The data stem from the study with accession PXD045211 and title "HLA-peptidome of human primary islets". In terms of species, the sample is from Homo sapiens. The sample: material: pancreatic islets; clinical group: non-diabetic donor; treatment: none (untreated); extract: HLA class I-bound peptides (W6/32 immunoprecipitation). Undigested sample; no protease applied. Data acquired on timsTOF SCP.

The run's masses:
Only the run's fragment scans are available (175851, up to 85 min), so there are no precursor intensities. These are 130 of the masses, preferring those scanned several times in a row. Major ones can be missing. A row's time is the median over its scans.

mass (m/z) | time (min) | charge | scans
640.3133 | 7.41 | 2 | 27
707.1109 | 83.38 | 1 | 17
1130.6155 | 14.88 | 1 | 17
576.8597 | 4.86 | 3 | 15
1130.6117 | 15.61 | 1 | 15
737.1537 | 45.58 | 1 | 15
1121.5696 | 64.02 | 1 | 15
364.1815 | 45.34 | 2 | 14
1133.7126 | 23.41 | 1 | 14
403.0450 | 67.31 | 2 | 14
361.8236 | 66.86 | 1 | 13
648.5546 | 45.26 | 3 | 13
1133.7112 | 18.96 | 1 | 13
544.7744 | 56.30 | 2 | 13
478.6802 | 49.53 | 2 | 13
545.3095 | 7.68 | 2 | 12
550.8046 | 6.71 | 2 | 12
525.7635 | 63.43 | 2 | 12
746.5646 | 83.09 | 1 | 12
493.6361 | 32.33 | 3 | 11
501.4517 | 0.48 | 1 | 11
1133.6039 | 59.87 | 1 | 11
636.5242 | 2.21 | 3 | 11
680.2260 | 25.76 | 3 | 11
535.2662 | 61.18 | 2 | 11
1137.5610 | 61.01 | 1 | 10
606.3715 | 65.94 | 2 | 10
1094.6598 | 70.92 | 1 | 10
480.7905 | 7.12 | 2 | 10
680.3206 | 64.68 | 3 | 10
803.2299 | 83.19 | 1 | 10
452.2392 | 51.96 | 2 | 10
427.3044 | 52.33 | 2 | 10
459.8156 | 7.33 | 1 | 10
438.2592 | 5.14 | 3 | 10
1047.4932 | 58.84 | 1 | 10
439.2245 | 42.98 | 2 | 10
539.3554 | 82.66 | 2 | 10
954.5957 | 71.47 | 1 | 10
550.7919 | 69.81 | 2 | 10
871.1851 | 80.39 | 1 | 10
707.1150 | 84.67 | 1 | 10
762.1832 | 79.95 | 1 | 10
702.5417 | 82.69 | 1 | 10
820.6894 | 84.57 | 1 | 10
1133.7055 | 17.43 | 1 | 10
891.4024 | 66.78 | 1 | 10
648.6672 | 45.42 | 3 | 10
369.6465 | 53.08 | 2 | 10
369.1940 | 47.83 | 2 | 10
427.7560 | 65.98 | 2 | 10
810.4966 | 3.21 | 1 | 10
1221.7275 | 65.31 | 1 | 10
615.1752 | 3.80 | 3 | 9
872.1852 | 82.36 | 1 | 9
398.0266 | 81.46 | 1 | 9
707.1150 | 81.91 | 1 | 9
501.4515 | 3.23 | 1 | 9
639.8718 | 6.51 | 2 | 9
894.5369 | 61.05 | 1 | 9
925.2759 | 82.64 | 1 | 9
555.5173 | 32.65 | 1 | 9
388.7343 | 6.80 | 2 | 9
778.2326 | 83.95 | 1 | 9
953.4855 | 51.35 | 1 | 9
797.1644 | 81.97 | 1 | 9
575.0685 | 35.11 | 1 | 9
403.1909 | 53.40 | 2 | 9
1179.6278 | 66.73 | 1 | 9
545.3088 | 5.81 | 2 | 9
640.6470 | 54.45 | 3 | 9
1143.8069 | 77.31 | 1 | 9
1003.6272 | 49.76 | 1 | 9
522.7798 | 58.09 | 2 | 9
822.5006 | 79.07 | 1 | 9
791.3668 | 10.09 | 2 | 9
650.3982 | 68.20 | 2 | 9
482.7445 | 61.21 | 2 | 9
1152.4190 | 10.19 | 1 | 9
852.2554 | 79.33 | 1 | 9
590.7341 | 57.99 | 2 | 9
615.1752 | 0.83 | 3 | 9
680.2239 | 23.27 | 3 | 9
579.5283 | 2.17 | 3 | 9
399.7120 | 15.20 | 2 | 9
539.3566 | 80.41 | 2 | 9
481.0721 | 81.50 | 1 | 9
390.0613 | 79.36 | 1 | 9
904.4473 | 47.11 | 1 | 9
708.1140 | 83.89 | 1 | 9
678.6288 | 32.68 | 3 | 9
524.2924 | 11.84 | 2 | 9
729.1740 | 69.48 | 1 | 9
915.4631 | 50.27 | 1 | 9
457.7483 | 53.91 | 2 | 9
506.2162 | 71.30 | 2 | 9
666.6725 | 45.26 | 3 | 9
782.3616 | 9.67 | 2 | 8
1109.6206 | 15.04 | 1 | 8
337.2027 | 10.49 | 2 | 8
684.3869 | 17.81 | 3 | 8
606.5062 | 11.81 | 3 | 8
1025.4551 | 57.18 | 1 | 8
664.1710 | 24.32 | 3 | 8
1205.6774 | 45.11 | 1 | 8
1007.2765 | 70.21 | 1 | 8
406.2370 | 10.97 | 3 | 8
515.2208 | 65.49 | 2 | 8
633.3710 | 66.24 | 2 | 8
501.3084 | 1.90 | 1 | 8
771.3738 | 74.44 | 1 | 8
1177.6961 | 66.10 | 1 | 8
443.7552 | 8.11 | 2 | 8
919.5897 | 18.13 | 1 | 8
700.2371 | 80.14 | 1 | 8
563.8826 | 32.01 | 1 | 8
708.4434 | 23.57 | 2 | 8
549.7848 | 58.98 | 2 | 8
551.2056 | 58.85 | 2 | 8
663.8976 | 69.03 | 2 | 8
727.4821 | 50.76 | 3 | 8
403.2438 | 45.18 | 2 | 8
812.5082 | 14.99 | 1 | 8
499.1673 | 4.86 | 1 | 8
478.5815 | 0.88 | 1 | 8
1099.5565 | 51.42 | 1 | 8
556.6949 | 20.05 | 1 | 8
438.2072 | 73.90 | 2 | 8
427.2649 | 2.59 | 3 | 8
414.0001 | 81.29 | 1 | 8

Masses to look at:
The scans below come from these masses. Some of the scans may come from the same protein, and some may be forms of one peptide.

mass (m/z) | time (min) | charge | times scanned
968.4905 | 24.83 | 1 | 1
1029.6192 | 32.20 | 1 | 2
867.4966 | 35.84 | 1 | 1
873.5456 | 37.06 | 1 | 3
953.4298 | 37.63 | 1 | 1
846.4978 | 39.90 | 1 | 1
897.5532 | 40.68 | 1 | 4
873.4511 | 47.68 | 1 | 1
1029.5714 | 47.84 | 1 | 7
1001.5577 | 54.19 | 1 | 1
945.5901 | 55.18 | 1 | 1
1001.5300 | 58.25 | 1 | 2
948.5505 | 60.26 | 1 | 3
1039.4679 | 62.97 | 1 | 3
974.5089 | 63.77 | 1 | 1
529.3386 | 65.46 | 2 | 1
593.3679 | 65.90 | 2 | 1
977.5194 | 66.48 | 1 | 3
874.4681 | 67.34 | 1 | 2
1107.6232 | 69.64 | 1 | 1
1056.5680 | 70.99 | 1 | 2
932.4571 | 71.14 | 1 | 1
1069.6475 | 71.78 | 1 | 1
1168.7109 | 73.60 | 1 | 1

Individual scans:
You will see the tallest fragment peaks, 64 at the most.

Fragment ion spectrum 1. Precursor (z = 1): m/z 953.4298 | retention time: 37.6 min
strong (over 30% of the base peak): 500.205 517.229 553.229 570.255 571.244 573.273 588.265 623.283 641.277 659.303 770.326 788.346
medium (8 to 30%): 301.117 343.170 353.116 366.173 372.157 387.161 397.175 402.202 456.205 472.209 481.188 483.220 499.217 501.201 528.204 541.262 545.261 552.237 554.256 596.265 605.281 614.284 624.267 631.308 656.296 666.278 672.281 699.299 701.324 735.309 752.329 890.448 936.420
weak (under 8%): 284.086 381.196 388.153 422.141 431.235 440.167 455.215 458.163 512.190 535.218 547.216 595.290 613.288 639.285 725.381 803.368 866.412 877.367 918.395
Fragment ions: 366.173 -> y3 | 552.237 -> y5 | 666.278 -> y6 | 402.202 -> b4 | 517.229 -> b5 | 588.265 -> b6 | 659.303 -> b7 | 788.346 -> b8 | 499.217 -> b5-H2O | 500.205 -> b5-NH3 | 570.255 -> b6-H2O | 571.244 -> b6-NH3 | 770.326 -> b8-H2O | 631.308 -> a7 | 301.117 -> int. NDA | 372.157 -> int. NDAA | 501.201 -> b5-NH3 isotope
Leading candidate: SSINDAAEF 99%

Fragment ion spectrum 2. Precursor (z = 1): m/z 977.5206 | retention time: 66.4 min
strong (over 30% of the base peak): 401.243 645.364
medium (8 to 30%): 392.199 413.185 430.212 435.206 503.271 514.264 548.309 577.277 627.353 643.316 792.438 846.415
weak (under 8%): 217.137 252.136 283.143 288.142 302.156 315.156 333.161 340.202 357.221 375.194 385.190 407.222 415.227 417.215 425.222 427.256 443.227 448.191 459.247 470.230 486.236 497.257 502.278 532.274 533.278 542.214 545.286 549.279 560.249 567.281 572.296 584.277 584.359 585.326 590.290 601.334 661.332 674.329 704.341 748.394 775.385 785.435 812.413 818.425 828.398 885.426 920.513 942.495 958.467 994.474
Fragment ions: 401.243 -> y4 | 548.309 -> y5 | 645.364 -> y6 | 792.438 -> y7 | 920.513 -> y8 | 333.161 -> b3 | 430.212 -> b4 | 577.277 -> b5 | 674.329 -> b6 | 775.385 -> b7 | 846.415 -> b8 | 627.353 -> y6-H2O | 413.185 -> b4-NH3 | 560.249 -> b5-NH3 | 828.398 -> b8-H2O | 549.279 -> a5 | 818.425 -> a8 | 392.199 -> int. FPF | 417.215 -> int. FPTA | 443.227 -> int. PFPT | 514.264 -> int. PFPTA
Leading candidate: GQFPFPTAL 99%

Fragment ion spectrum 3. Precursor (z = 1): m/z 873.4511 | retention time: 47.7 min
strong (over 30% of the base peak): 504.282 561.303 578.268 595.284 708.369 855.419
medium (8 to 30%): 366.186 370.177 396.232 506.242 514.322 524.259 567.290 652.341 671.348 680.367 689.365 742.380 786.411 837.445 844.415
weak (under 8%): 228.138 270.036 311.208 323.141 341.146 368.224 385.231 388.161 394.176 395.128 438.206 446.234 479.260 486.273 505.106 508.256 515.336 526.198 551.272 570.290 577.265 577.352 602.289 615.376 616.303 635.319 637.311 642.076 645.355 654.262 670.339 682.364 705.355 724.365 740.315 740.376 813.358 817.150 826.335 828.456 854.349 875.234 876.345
Fragment ions: 504.282 -> y5 | 561.303 -> y6 | 689.365 -> y7 | 786.411 -> y8 | 370.177 -> b4 | 595.284 -> b7 | 708.369 -> b8 | 506.242 -> b6-H2O | 577.265 -> b7-H2O | 578.268 -> b7-NH3 | 567.290 -> a7 | 680.367 -> a8 | 508.256 -> int. PQGPGA
Leading candidate: SPQGPGALF 99%

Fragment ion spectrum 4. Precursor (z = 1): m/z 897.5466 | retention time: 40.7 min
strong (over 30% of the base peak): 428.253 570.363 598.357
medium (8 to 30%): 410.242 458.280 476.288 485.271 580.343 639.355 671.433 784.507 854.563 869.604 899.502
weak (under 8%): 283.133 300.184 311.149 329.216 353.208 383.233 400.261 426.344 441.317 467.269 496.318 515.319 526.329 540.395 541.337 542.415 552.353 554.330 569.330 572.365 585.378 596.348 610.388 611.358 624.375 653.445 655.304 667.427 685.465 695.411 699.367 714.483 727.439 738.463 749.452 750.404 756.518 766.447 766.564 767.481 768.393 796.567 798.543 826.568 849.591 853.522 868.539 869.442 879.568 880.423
Fragment ions: 727.439 -> y7 | 428.253 -> b4 | 485.271 -> b5 | 598.357 -> b6 | 695.411 -> b7 | 766.447 -> b8 | 410.242 -> b4-H2O | 467.269 -> b5-H2O | 580.343 -> b6-H2O | 400.261 -> a4 | 570.363 -> a6 | 738.463 -> a8
Leading candidate: GLKEGIPAL 99%

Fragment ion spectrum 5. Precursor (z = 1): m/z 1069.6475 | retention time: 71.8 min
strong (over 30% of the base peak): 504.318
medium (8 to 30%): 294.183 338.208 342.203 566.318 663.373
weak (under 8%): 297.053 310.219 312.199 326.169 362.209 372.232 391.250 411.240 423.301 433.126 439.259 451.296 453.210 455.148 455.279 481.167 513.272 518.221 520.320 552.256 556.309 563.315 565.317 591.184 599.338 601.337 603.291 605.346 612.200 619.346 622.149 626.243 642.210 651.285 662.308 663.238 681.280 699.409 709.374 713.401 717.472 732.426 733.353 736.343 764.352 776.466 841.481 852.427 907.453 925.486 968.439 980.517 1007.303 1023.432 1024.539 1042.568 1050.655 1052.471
Fragment ions: 294.183 -> y2 | 504.318 -> y4 | 619.346 -> y5 | 732.426 -> y6 | 338.208 -> b3 | 451.296 -> b4 | 566.318 -> b5 | 663.373 -> b6 | 776.466 -> b7 | 601.337 -> y5-H2O | 310.219 -> a3 | 423.301 -> a4 | 326.169 -> int. LDP | 342.203 -> int. ILD | 439.259 -> int. ILDP
Leading candidate: [Gln->pyro-Glu]-QLILDPIFK 99%

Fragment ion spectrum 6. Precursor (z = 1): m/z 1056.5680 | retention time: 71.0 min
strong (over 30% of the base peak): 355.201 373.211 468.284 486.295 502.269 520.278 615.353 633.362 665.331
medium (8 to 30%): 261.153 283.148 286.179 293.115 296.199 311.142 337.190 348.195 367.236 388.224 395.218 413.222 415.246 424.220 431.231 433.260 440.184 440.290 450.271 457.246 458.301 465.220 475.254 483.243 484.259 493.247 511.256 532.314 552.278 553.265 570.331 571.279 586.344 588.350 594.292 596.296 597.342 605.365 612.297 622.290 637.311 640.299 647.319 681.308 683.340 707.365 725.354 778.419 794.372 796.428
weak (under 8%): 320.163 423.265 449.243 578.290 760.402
Fragment ions: 571.279 -> y4 | 286.179 -> b3 | 373.211 -> b4 | 486.295 -> b5 | 633.362 -> b6 | 796.428 -> b7 | 553.265 -> y4-H2O | 355.201 -> b4-H2O | 468.284 -> b5-H2O | 615.353 -> b6-H2O | 778.419 -> b7-H2O | 458.301 -> a5 | 605.365 -> a6 | 348.195 -> int. SLF | 424.220 -> int. LFY | 440.184 -> int. FYE | 511.256 -> int. SLFY
Leading candidate: TAISLFYEL 99%

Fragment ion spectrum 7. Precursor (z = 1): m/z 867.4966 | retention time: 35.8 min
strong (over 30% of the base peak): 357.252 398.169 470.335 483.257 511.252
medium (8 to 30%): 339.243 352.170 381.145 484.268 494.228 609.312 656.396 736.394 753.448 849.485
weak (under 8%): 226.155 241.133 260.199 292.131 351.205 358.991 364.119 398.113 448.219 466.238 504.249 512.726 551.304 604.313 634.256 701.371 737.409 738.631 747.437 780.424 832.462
Fragment ions: 260.199 -> y2 | 357.252 -> y3 | 470.335 -> y4 | 656.396 -> y6 | 753.448 -> y7 | 398.169 -> b4 | 511.252 -> b5 | 736.394 -> b7 | 339.243 -> y3-H2O | 381.145 -> b4-NH3 | 494.228 -> b5-NH3 | 483.257 -> a5 | 849.485 -> precursor-H2O | 226.155 -> int. PK | 484.268 -> a5 isotope | 737.409 -> b7 isotope
Leading candidate: NPADLPKL 99%

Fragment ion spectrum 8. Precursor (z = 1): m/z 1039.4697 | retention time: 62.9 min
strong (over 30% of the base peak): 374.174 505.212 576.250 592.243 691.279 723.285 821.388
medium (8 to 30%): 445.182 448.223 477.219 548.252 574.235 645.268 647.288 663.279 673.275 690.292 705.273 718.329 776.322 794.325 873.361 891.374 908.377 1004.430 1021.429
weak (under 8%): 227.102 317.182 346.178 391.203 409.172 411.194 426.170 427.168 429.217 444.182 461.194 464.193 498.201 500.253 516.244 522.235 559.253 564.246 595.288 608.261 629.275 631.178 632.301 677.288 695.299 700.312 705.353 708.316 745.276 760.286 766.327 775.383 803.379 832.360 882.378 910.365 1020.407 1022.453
Fragment ions: 317.182 -> y3 | 448.223 -> y4 | 595.288 -> y5 | 821.388 -> y7 | 445.182 -> b4 | 592.243 -> b5 | 723.285 -> b6 | 794.325 -> b7 | 908.377 -> b8 | 803.379 -> y7-H2O | 427.168 -> b4-H2O | 574.235 -> b5-H2O | 705.273 -> b6-H2O | 776.322 -> b7-H2O | 564.246 -> a5 | 695.299 -> a6 | 766.327 -> a7 | 227.102 -> int. PE | 374.174 -> int. PEF | 464.193 -> int. FMAN | 505.212 -> int. MPEF | 576.250 -> int. PEFMA | 690.292 -> int. PEFMAN
Leading candidate: SMPEFMANL 99%

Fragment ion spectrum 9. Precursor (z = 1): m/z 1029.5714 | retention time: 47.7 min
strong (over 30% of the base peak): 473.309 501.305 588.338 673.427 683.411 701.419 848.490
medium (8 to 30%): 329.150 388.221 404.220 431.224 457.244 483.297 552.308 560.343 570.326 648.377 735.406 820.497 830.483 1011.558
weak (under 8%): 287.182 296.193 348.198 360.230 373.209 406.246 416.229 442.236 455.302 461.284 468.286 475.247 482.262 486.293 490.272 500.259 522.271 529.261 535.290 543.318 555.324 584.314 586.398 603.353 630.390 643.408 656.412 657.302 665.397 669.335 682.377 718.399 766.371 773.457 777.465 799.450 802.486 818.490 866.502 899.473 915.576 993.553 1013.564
Fragment ions: 329.150 -> y2 | 442.236 -> y3 | 529.261 -> y4 | 388.221 -> b4 | 501.305 -> b5 | 588.338 -> b6 | 701.419 -> b7 | 848.490 -> b8 | 483.297 -> b5-H2O | 570.326 -> b6-H2O | 683.411 -> b7-H2O | 830.483 -> b8-H2O | 360.230 -> a4 | 473.309 -> a5 | 560.343 -> a6 | 673.427 -> a7 | 820.497 -> a8 | 1011.558 -> precursor-H2O | 348.198 -> int. SLF | 373.209 -> int. STAI | 461.284 -> int. ISLF
Leading candidate: KSTAISLFY 99%

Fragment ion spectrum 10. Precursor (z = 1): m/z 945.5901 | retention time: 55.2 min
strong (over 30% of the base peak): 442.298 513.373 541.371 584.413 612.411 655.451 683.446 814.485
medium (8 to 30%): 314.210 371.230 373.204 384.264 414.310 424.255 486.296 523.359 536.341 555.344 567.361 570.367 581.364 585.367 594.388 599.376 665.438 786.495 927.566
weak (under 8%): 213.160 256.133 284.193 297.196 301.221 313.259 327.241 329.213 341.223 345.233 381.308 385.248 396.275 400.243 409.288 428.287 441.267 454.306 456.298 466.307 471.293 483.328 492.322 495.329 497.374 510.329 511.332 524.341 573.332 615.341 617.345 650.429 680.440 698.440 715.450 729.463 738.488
Fragment ions: 329.213 -> b3 | 442.298 -> b4 | 541.371 -> b5 | 612.411 -> b6 | 683.446 -> b7 | 814.485 -> b8 | 523.359 -> b5-H2O | 524.341 -> b5-NH3 | 594.388 -> b6-H2O | 665.438 -> b7-H2O | 301.221 -> a3 | 414.310 -> a4 | 513.373 -> a5 | 584.413 -> a6 | 655.451 -> a7 | 786.495 -> a8 | 927.566 -> precursor-H2O | 213.160 -> int. LV | 284.193 -> int. LVA | 314.210 -> int. LSL | 371.230 -> int. SLVA
Leading candidate: KLSLVAAML 99%

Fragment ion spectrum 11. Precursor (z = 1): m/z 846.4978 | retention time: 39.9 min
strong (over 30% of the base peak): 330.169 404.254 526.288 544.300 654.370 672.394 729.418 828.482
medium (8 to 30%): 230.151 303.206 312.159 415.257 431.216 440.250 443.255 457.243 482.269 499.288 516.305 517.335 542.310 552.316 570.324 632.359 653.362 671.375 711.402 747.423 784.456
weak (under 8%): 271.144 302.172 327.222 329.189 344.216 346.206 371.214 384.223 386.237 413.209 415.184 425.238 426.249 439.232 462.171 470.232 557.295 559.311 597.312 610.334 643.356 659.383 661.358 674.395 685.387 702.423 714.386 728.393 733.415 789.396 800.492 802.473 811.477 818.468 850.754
Fragment ions: 303.206 -> y3 | 404.254 -> y4 | 517.335 -> y5 | 632.359 -> y6 | 733.415 -> y7 | 330.169 -> b3 | 443.255 -> b4 | 544.300 -> b5 | 672.394 -> b6 | 729.418 -> b7 | 386.237 -> y4-H2O | 425.238 -> b4-H2O | 526.288 -> b5-H2O | 711.402 -> b7-H2O | 302.172 -> a3 | 415.257 -> a4 | 516.305 -> a5 | 828.482 -> precursor-H2O | 230.151 -> int. TK | 431.216 -> int. TDIT
Leading candidate: LTDITKGV 99%

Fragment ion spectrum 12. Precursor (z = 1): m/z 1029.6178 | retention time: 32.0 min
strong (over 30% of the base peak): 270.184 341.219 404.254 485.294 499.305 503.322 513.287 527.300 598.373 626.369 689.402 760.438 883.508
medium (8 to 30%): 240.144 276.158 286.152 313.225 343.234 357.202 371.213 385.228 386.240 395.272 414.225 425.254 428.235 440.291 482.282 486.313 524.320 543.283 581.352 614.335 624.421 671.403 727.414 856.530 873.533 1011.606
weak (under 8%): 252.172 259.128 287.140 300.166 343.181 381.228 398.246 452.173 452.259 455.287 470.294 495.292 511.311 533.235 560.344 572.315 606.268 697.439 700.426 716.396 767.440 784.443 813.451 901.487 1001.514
Fragment ions: 276.158 -> y2 | 404.254 -> y3 | 503.322 -> y4 | 689.402 -> y5 | 760.438 -> y6 | 873.533 -> y7 | 270.184 -> b3 | 341.219 -> b4 | 527.300 -> b5 | 626.369 -> b6 | 883.508 -> b8 | 386.240 -> y3-H2O | 313.225 -> a4 | 499.305 -> a5 | 598.373 -> a6 | 1011.606 -> precursor-H2O | 286.152 -> int. WV | 371.213 -> int. LAW | 485.294 -> int. AWVK
Leading candidate: GVLAWVKEK 99%

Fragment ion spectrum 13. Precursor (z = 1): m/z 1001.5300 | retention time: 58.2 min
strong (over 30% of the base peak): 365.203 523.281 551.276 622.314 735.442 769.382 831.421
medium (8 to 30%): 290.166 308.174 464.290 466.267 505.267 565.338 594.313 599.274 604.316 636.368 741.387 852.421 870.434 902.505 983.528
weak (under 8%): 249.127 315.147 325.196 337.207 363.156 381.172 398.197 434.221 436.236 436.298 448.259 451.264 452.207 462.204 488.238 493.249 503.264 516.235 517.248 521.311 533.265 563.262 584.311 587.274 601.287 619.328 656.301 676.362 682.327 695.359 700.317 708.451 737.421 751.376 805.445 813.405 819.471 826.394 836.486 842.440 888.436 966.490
Fragment ions: 451.264 -> y4 | 831.421 -> y7 | 308.174 -> b3 | 551.276 -> b5 | 622.314 -> b6 | 769.382 -> b7 | 870.434 -> b8 | 619.328 -> y5-H2O | 813.405 -> y7-H2O | 533.265 -> b5-H2O | 751.376 -> b7-H2O | 852.421 -> b8-H2O | 523.281 -> a5 | 594.313 -> a6 | 741.387 -> a7 | 842.440 -> a8 | 983.528 -> precursor-H2O | 249.127 -> int. FT | 315.147 -> int. GWA | 381.172 -> int. HGW | 452.207 -> int. HGWA
Leading candidate: GLHGWAFTL 99%
Probable co-eluting peptide: VPPAVTGITF, charge 1, m/z 1001.57; its peaks: 464.290 -> b5 | 565.338 -> b6 | 735.442 -> b8 | 805.445 -> y8 | 836.486 -> b9 | 902.505 -> y9

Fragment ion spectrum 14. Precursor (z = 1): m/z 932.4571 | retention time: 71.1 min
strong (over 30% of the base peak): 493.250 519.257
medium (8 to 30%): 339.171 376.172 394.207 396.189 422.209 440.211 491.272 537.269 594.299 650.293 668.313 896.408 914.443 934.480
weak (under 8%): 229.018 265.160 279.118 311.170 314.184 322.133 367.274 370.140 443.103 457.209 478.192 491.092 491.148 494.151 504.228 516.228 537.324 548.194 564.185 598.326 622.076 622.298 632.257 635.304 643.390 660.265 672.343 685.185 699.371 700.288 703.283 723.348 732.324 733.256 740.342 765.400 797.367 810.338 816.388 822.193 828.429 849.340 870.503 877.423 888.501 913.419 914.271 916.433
Fragment ions: 265.160 -> y2 | 396.189 -> y3 | 493.250 -> y4 | 594.299 -> y5 | 339.171 -> b4 | 440.211 -> b5 | 537.269 -> b6 | 668.313 -> b7 | 322.133 -> b4-NH3 | 422.209 -> b5-H2O | 519.257 -> b6-H2O | 650.293 -> b7-H2O | 797.367 -> b8-H2O | 311.170 -> a4 | 914.443 -> precursor-H2O | 279.118 -> int. MF | 376.172 -> int. PMF
Leading candidate: [Gln->pyro-Glu]-QVAGTPMFV 99%

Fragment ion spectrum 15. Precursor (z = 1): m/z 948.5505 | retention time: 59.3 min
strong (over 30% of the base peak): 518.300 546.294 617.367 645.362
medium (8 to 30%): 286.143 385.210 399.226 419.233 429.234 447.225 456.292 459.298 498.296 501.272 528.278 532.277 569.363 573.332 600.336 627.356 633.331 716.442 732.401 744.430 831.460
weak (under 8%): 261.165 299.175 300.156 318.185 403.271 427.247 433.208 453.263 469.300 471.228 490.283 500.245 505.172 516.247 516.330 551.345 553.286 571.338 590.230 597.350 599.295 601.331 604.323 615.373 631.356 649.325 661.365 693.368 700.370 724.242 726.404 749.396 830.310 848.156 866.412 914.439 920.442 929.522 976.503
Fragment ions: 631.356 -> y6 | 261.165 -> b2 | 318.185 -> b3 | 447.225 -> b4 | 546.294 -> b5 | 645.362 -> b6 | 744.430 -> b7 | 831.460 -> b8 | 528.278 -> b5-H2O | 627.356 -> b6-H2O | 726.404 -> b7-H2O | 419.233 -> a4 | 518.300 -> a5 | 617.367 -> a6 | 716.442 -> a7 | 286.143 -> int. GEV | 300.156 -> int. IGE | 385.210 -> int. GEVV | 399.226 -> int. IGEV
Leading candidate: FIGEVVVSV 99%

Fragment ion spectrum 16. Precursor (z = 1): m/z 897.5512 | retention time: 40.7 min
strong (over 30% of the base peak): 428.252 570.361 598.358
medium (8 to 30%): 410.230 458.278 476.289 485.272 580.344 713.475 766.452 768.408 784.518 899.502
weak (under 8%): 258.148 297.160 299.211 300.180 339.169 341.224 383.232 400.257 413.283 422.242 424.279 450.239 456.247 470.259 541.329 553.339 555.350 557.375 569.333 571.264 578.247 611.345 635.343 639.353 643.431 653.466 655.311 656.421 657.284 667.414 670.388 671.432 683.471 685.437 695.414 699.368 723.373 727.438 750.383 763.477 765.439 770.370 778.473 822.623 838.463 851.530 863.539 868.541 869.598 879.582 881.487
Same precursor as scan 4 and at about the same time. The peaks in common include that scan's b4, b5, b6, b7, b8 and y7.
Fragment ions: 413.283 -> y4 | 727.438 -> y7 | 299.211 -> b3 | 428.252 -> b4 | 485.272 -> b5 | 598.358 -> b6 | 695.414 -> b7 | 766.452 -> b8 | 580.344 -> b6-H2O | 400.257 -> a4 | 570.361 -> a6 | 667.414 -> a7 | 258.148 -> int. KE
Leading candidate: GLKEGIPAL 99%

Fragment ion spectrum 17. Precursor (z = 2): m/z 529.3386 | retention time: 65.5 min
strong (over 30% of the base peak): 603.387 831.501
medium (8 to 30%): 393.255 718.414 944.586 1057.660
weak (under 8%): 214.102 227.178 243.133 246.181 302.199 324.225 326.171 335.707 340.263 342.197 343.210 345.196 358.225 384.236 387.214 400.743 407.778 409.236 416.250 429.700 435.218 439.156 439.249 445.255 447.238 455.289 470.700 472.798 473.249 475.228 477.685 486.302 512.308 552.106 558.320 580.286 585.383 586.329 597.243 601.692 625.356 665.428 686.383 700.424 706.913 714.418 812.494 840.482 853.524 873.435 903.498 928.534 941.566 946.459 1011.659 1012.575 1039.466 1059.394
Fragment ions: 246.181 -> y2 | 393.255 -> y3 | 603.387 -> y5 | 302.199 -> y5++ | 718.414 -> y6 | 831.501 -> y7 | 416.250 -> y7++ | 944.586 -> y8 | 472.798 -> y8++ | 227.178 -> b2 | 340.263 -> b3 | 455.289 -> b4 | 665.428 -> b6 | 812.494 -> b7 | 1057.660 -> precursor | 326.171 -> int. LDP | 473.249 -> int. DPIF
Leading candidate: LILDPIFKV 99%

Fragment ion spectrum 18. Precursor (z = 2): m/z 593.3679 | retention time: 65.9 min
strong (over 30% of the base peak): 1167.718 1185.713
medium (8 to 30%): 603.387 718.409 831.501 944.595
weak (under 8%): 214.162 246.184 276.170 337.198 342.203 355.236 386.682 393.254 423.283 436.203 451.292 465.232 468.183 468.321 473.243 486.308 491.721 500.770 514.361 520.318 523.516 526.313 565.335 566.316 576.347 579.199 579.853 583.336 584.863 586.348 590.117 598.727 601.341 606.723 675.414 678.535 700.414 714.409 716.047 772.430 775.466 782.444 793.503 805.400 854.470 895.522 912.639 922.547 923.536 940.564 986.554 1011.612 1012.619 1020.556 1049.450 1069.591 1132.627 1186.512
Relative to scan 17, the neutral mass is about 128.06 Da heavier. Shared peaks include that scan's y2, y3, y5, y6, y7 and y8. Moved by the same mass: scan 17's b2 to 355.236 (b3 here), b3 to 468.321 (b4 here), b4 to 583.336 (b5 here), b6 to 793.503 (b7 here), b7 to 940.564 (b8 here).
Fragment ions: 246.184 -> y2 | 393.254 -> y3 | 603.387 -> y5 | 718.409 -> y6 | 831.501 -> y7 | 944.595 -> y8 | 355.236 -> b3 | 468.321 -> b4 | 583.336 -> b5 | 793.503 -> b7 | 940.564 -> b8 | 586.348 -> y5-NH3 | 700.414 -> y6-H2O | 520.318 -> y9-H2O++ | 451.292 -> b4-NH3 | 565.335 -> b5-H2O | 566.316 -> b5-NH3 | 775.466 -> b7-H2O | 922.547 -> b8-H2O | 923.536 -> b8-NH3 | 526.313 -> b9-NH3++ | 214.162 -> a2 | 584.863 -> precursor-NH3++ | 342.203 -> int. ILD | 473.243 -> int. DPIF | 486.308 -> int. PIFK
Leading candidate: QLILDPIFKV 99%

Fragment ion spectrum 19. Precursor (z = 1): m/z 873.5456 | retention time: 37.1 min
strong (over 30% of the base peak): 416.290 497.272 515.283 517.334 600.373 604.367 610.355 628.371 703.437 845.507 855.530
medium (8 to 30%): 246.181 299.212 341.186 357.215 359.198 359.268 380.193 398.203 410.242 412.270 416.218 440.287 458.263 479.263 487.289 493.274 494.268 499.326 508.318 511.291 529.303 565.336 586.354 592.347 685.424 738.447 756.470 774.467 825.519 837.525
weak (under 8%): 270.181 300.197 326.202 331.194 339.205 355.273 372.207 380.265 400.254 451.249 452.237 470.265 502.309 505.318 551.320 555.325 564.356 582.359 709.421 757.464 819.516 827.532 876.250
Fragment ions: 246.181 -> y2 | 359.268 -> y3 | 416.290 -> y4 | 517.334 -> y5 | 604.367 -> y6 | 703.437 -> y7 | 270.181 -> b3 | 357.215 -> b4 | 458.263 -> b5 | 515.283 -> b6 | 628.371 -> b7 | 756.470 -> b8 | 499.326 -> y5-H2O | 586.354 -> y6-H2O | 685.424 -> y7-H2O | 339.205 -> b4-H2O | 497.272 -> b6-H2O | 610.355 -> b7-H2O | 738.447 -> b8-H2O | 487.289 -> a6 | 600.373 -> a7 | 855.530 -> precursor-H2O | 299.212 -> int. GLK | 300.197 -> int. LVS | 359.198 -> int. STGL | 400.254 -> int. TGLK | 757.464 -> b8 isotope
Leading candidate: GLVSTGLKV 99%

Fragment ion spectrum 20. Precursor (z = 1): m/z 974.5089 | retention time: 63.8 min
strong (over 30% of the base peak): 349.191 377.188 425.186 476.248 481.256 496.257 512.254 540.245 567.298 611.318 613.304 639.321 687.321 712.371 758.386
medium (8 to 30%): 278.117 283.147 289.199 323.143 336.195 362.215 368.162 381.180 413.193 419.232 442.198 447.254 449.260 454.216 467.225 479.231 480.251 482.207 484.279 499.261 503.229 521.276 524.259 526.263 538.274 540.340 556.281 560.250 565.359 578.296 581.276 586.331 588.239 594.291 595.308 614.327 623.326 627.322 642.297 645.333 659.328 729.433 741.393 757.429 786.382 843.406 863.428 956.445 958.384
Fragment ions: 336.195 -> y3 | 499.261 -> y4 | 556.281 -> y5 | 613.304 -> y6 | 712.371 -> y7 | 362.215 -> b3 | 419.232 -> b4 | 476.248 -> b5 | 639.321 -> b6 | 786.382 -> b7 | 843.406 -> b8 | 481.256 -> y4-H2O | 611.318 -> a6 | 758.386 -> a7 | 278.117 -> int. GGY | 368.162 -> int. GYF | 377.188 -> int. VGGY | 425.186 -> int. GGYF
Leading candidate: YVVGGYFGI 99%

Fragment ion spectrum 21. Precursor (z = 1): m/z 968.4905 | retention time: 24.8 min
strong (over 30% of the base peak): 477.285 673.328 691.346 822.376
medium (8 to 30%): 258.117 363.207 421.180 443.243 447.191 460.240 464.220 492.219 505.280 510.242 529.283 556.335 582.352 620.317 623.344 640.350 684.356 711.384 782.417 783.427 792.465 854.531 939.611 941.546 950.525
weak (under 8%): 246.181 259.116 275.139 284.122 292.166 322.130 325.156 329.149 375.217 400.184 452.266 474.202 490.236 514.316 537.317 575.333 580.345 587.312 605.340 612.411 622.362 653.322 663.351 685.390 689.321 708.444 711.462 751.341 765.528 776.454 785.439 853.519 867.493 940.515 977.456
Fragment ions: 477.285 -> y4 | 640.350 -> y5 | 711.384 -> y6 | 782.417 -> y7 | 258.117 -> b3 | 329.149 -> b4 | 492.219 -> b5 | 620.317 -> b6 | 691.346 -> b7 | 822.376 -> b8 | 623.344 -> y5-NH3 | 474.202 -> b5-H2O | 673.328 -> b7-H2O | 464.220 -> a5 | 663.351 -> a7 | 292.166 -> int. YK | 363.207 -> int. AYK | 421.180 -> int. DAAY | 259.116 -> b3 isotope
Leading candidate: ADAAYKAMK 99%

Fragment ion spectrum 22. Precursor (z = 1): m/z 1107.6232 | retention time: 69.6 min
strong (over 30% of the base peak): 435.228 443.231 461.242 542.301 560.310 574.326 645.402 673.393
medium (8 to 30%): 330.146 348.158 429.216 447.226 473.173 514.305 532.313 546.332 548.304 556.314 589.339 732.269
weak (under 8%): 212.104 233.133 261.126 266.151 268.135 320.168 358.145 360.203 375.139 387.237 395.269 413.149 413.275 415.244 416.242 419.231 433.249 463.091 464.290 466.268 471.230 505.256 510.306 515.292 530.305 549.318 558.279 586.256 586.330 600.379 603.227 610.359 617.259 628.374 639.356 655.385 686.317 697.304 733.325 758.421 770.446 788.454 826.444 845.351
Fragment ions: 435.228 -> y4 | 548.304 -> y5 | 447.226 -> b4 | 560.310 -> b5 | 673.393 -> b6 | 770.446 -> b7 | 530.305 -> y5-H2O | 542.301 -> b5-H2O | 655.385 -> b6-H2O | 419.231 -> a4 | 532.313 -> a5 | 645.402 -> a6 | 233.133 -> int. PY-CO | 261.126 -> int. PY | 330.146 -> int. PYS-H2O | 348.158 -> int. PYS | 461.242 -> int. PYSL | 574.326 -> int. PYSLI
Leading candidate: VPYSLIPTAF 99%

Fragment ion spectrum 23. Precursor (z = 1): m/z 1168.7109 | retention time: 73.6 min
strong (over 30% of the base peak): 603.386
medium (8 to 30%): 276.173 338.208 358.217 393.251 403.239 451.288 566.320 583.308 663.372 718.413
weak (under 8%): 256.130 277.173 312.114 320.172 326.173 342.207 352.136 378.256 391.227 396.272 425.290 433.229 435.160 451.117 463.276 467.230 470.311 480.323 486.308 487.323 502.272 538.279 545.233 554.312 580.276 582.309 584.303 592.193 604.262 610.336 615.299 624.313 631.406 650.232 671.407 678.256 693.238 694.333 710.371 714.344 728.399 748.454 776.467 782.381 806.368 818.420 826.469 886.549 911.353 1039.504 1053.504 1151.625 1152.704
Against scan 18, the neutral mass is about 17.02 Da lighter. Recurring here: scan 18's y3, y5 and y6. Moved by the same mass: that scan's b5 to 566.320, b7 to 776.467.
Fragment ions: 393.251 -> y3 | 603.386 -> y5 | 718.413 -> y6 | 338.208 -> b3 | 451.288 -> b4 | 566.320 -> b5 | 663.372 -> b6 | 776.467 -> b7 | 748.454 -> a7 | 276.173 -> int. FK | 326.173 -> int. LDP | 342.207 -> int. ILD | 358.217 -> int. PIF | 486.308 -> int. PIFK | 277.173 -> int. FK isotope
Leading candidate: [Gln->pyro-Glu]-QLILDPIFKV 99%

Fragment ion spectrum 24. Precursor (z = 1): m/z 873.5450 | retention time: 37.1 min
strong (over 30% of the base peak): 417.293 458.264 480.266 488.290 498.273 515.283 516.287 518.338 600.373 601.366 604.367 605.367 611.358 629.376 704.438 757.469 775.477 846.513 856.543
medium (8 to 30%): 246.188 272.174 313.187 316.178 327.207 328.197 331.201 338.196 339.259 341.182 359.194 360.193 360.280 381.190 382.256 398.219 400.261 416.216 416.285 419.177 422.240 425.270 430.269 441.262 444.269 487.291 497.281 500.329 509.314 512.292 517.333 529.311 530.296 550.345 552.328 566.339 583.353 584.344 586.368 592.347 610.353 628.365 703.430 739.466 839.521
Same precursor as scan 19 and at about the same time. The peaks in common include scan 19's b5, b6, b7, y4, y5, y6 and y7.
Fragment ions: 416.285 -> y4 | 517.333 -> y5 | 604.367 -> y6 | 703.430 -> y7 | 458.264 -> b5 | 515.283 -> b6 | 628.365 -> b7 | 497.281 -> b6-H2O | 610.353 -> b7-H2O | 430.269 -> a5 | 487.291 -> a6 | 600.373 -> a7 | 359.194 -> int. STGL | 400.261 -> int. TGLK
Leading candidate: GLVSTGLKV 99%

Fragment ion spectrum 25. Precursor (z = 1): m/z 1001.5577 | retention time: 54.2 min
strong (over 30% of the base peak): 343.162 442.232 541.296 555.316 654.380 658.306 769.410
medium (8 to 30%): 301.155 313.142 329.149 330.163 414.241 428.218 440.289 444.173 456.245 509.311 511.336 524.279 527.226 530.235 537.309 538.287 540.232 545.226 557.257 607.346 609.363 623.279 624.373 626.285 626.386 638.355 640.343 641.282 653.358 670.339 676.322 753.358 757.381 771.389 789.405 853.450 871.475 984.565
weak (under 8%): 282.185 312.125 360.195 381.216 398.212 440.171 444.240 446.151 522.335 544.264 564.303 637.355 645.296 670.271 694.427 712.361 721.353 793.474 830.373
Fragment ions: 676.322 -> y6 | 789.405 -> y7 | 440.289 -> b4 | 555.316 -> b5 | 654.380 -> b6 | 769.410 -> b7 | 330.163 -> y3-H2O | 544.264 -> y5-H2O | 658.306 -> y6-H2O | 771.389 -> y7-H2O | 537.309 -> b5-H2O | 538.287 -> b5-NH3 | 637.355 -> b6-NH3 | 853.450 -> b8-NH3 | 626.386 -> a6 | 329.149 -> int. NDV | 343.162 -> int. IND | 442.232 -> int. INDV | 444.173 -> int. NDVD | 456.245 -> int. LIND
Leading candidate: VLINDVDTL 99%

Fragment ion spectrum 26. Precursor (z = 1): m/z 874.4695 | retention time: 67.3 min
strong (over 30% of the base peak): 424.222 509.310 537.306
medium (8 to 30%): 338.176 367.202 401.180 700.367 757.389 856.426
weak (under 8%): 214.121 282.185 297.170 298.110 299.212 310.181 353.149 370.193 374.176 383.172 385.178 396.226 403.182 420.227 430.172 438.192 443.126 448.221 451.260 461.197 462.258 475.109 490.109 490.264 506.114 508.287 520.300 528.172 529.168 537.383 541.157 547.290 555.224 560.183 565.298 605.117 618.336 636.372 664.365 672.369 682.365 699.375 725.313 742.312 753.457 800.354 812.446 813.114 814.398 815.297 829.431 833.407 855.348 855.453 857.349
Fragment ions: 338.176 -> y3 | 451.260 -> y4 | 508.287 -> y5 | 565.298 -> y6 | 664.365 -> y7 | 310.181 -> b3 | 367.202 -> b4 | 424.222 -> b5 | 537.306 -> b6 | 700.367 -> b7 | 757.389 -> b8 | 520.300 -> b6-NH3 | 682.365 -> b7-H2O | 282.185 -> a3 | 396.226 -> a5 | 509.310 -> a6 | 672.369 -> a7 | 214.121 -> int. VGG
Leading candidate: [Gln->pyro-Glu]-QVVGGIYGV 99%

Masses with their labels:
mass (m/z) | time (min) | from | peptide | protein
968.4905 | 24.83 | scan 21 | ADAAYKAMK | MYO1D
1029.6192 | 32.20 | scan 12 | GVLAWVKEK | IL32
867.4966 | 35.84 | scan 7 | NPADLPKL | EEF2
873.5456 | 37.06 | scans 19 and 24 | GLVSTGLKV | EEF2
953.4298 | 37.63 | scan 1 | SSINDAAEF | MYO1D
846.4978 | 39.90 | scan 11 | LTDITKGV | EEF2
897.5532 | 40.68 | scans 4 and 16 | GLKEGIPAL | EEF2
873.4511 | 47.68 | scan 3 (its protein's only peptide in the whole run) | SPQGPGALF | RRP12 (rests on one peptide)
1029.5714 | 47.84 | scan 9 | KSTAISLFY | EEF2
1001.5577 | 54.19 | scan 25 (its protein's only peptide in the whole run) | VLINDVDTL | SLC44A3 (rests on one peptide)
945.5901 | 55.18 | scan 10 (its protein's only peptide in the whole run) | KLSLVAAML | HSPA5 (rests on one peptide)
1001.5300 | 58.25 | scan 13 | GLHGWAFTL | EEF2
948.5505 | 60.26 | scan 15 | FIGEVVVSV | MYO1D
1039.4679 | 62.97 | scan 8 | SMPEFMANL | MYO1D
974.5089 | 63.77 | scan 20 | YVVGGYFGI | ENC1
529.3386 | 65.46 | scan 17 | LILDPIFKV | EEF2
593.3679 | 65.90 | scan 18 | QLILDPIFKV | EEF2
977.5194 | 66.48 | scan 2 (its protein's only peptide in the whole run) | GQFPFPTAL | MTSS2 (rests on one peptide)
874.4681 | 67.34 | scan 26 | [Gln->pyro-Glu]-QVVGGIYGV | EEF2
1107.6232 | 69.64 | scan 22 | VPYSLIPTAF | ENC1 (or a close relative)
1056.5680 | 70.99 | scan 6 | TAISLFYEL | EEF2
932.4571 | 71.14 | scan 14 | [Gln->pyro-Glu]-QVAGTPMFV | EEF2
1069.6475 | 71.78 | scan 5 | [Gln->pyro-Glu]-QLILDPIFK | EEF2
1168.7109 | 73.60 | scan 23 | [Gln->pyro-Glu]-QLILDPIFKV | EEF2

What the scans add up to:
- Scans 1, 8, 15 and 21: 4 peptides of Unconventional myosin-Id (MYO1D, O94832). These scans cover residues 21-29, 41-49, 82-90 and 239-247 of its 1006 residues.
- Scans 4, 5, 6, 7, 9, 11, 13, 14, 16, 17, 18, 19, 23, 24 and 26: 12 peptides of Elongation factor 2 (EEF2, P13639). These scans cover residues 71-81, 217-225, 291-300, 419-427, 513-520, 662-669, 754-762, 775-783 and 843-851 of its 858 residues.
- Scans 20 and 22: 2 peptides of Ectoderm-neural cortex protein 1 (ENC1, O14682). These scans cover residues 541-549 and 571-580 of its 589 residues. 1 of the peptides could also come from a close relative.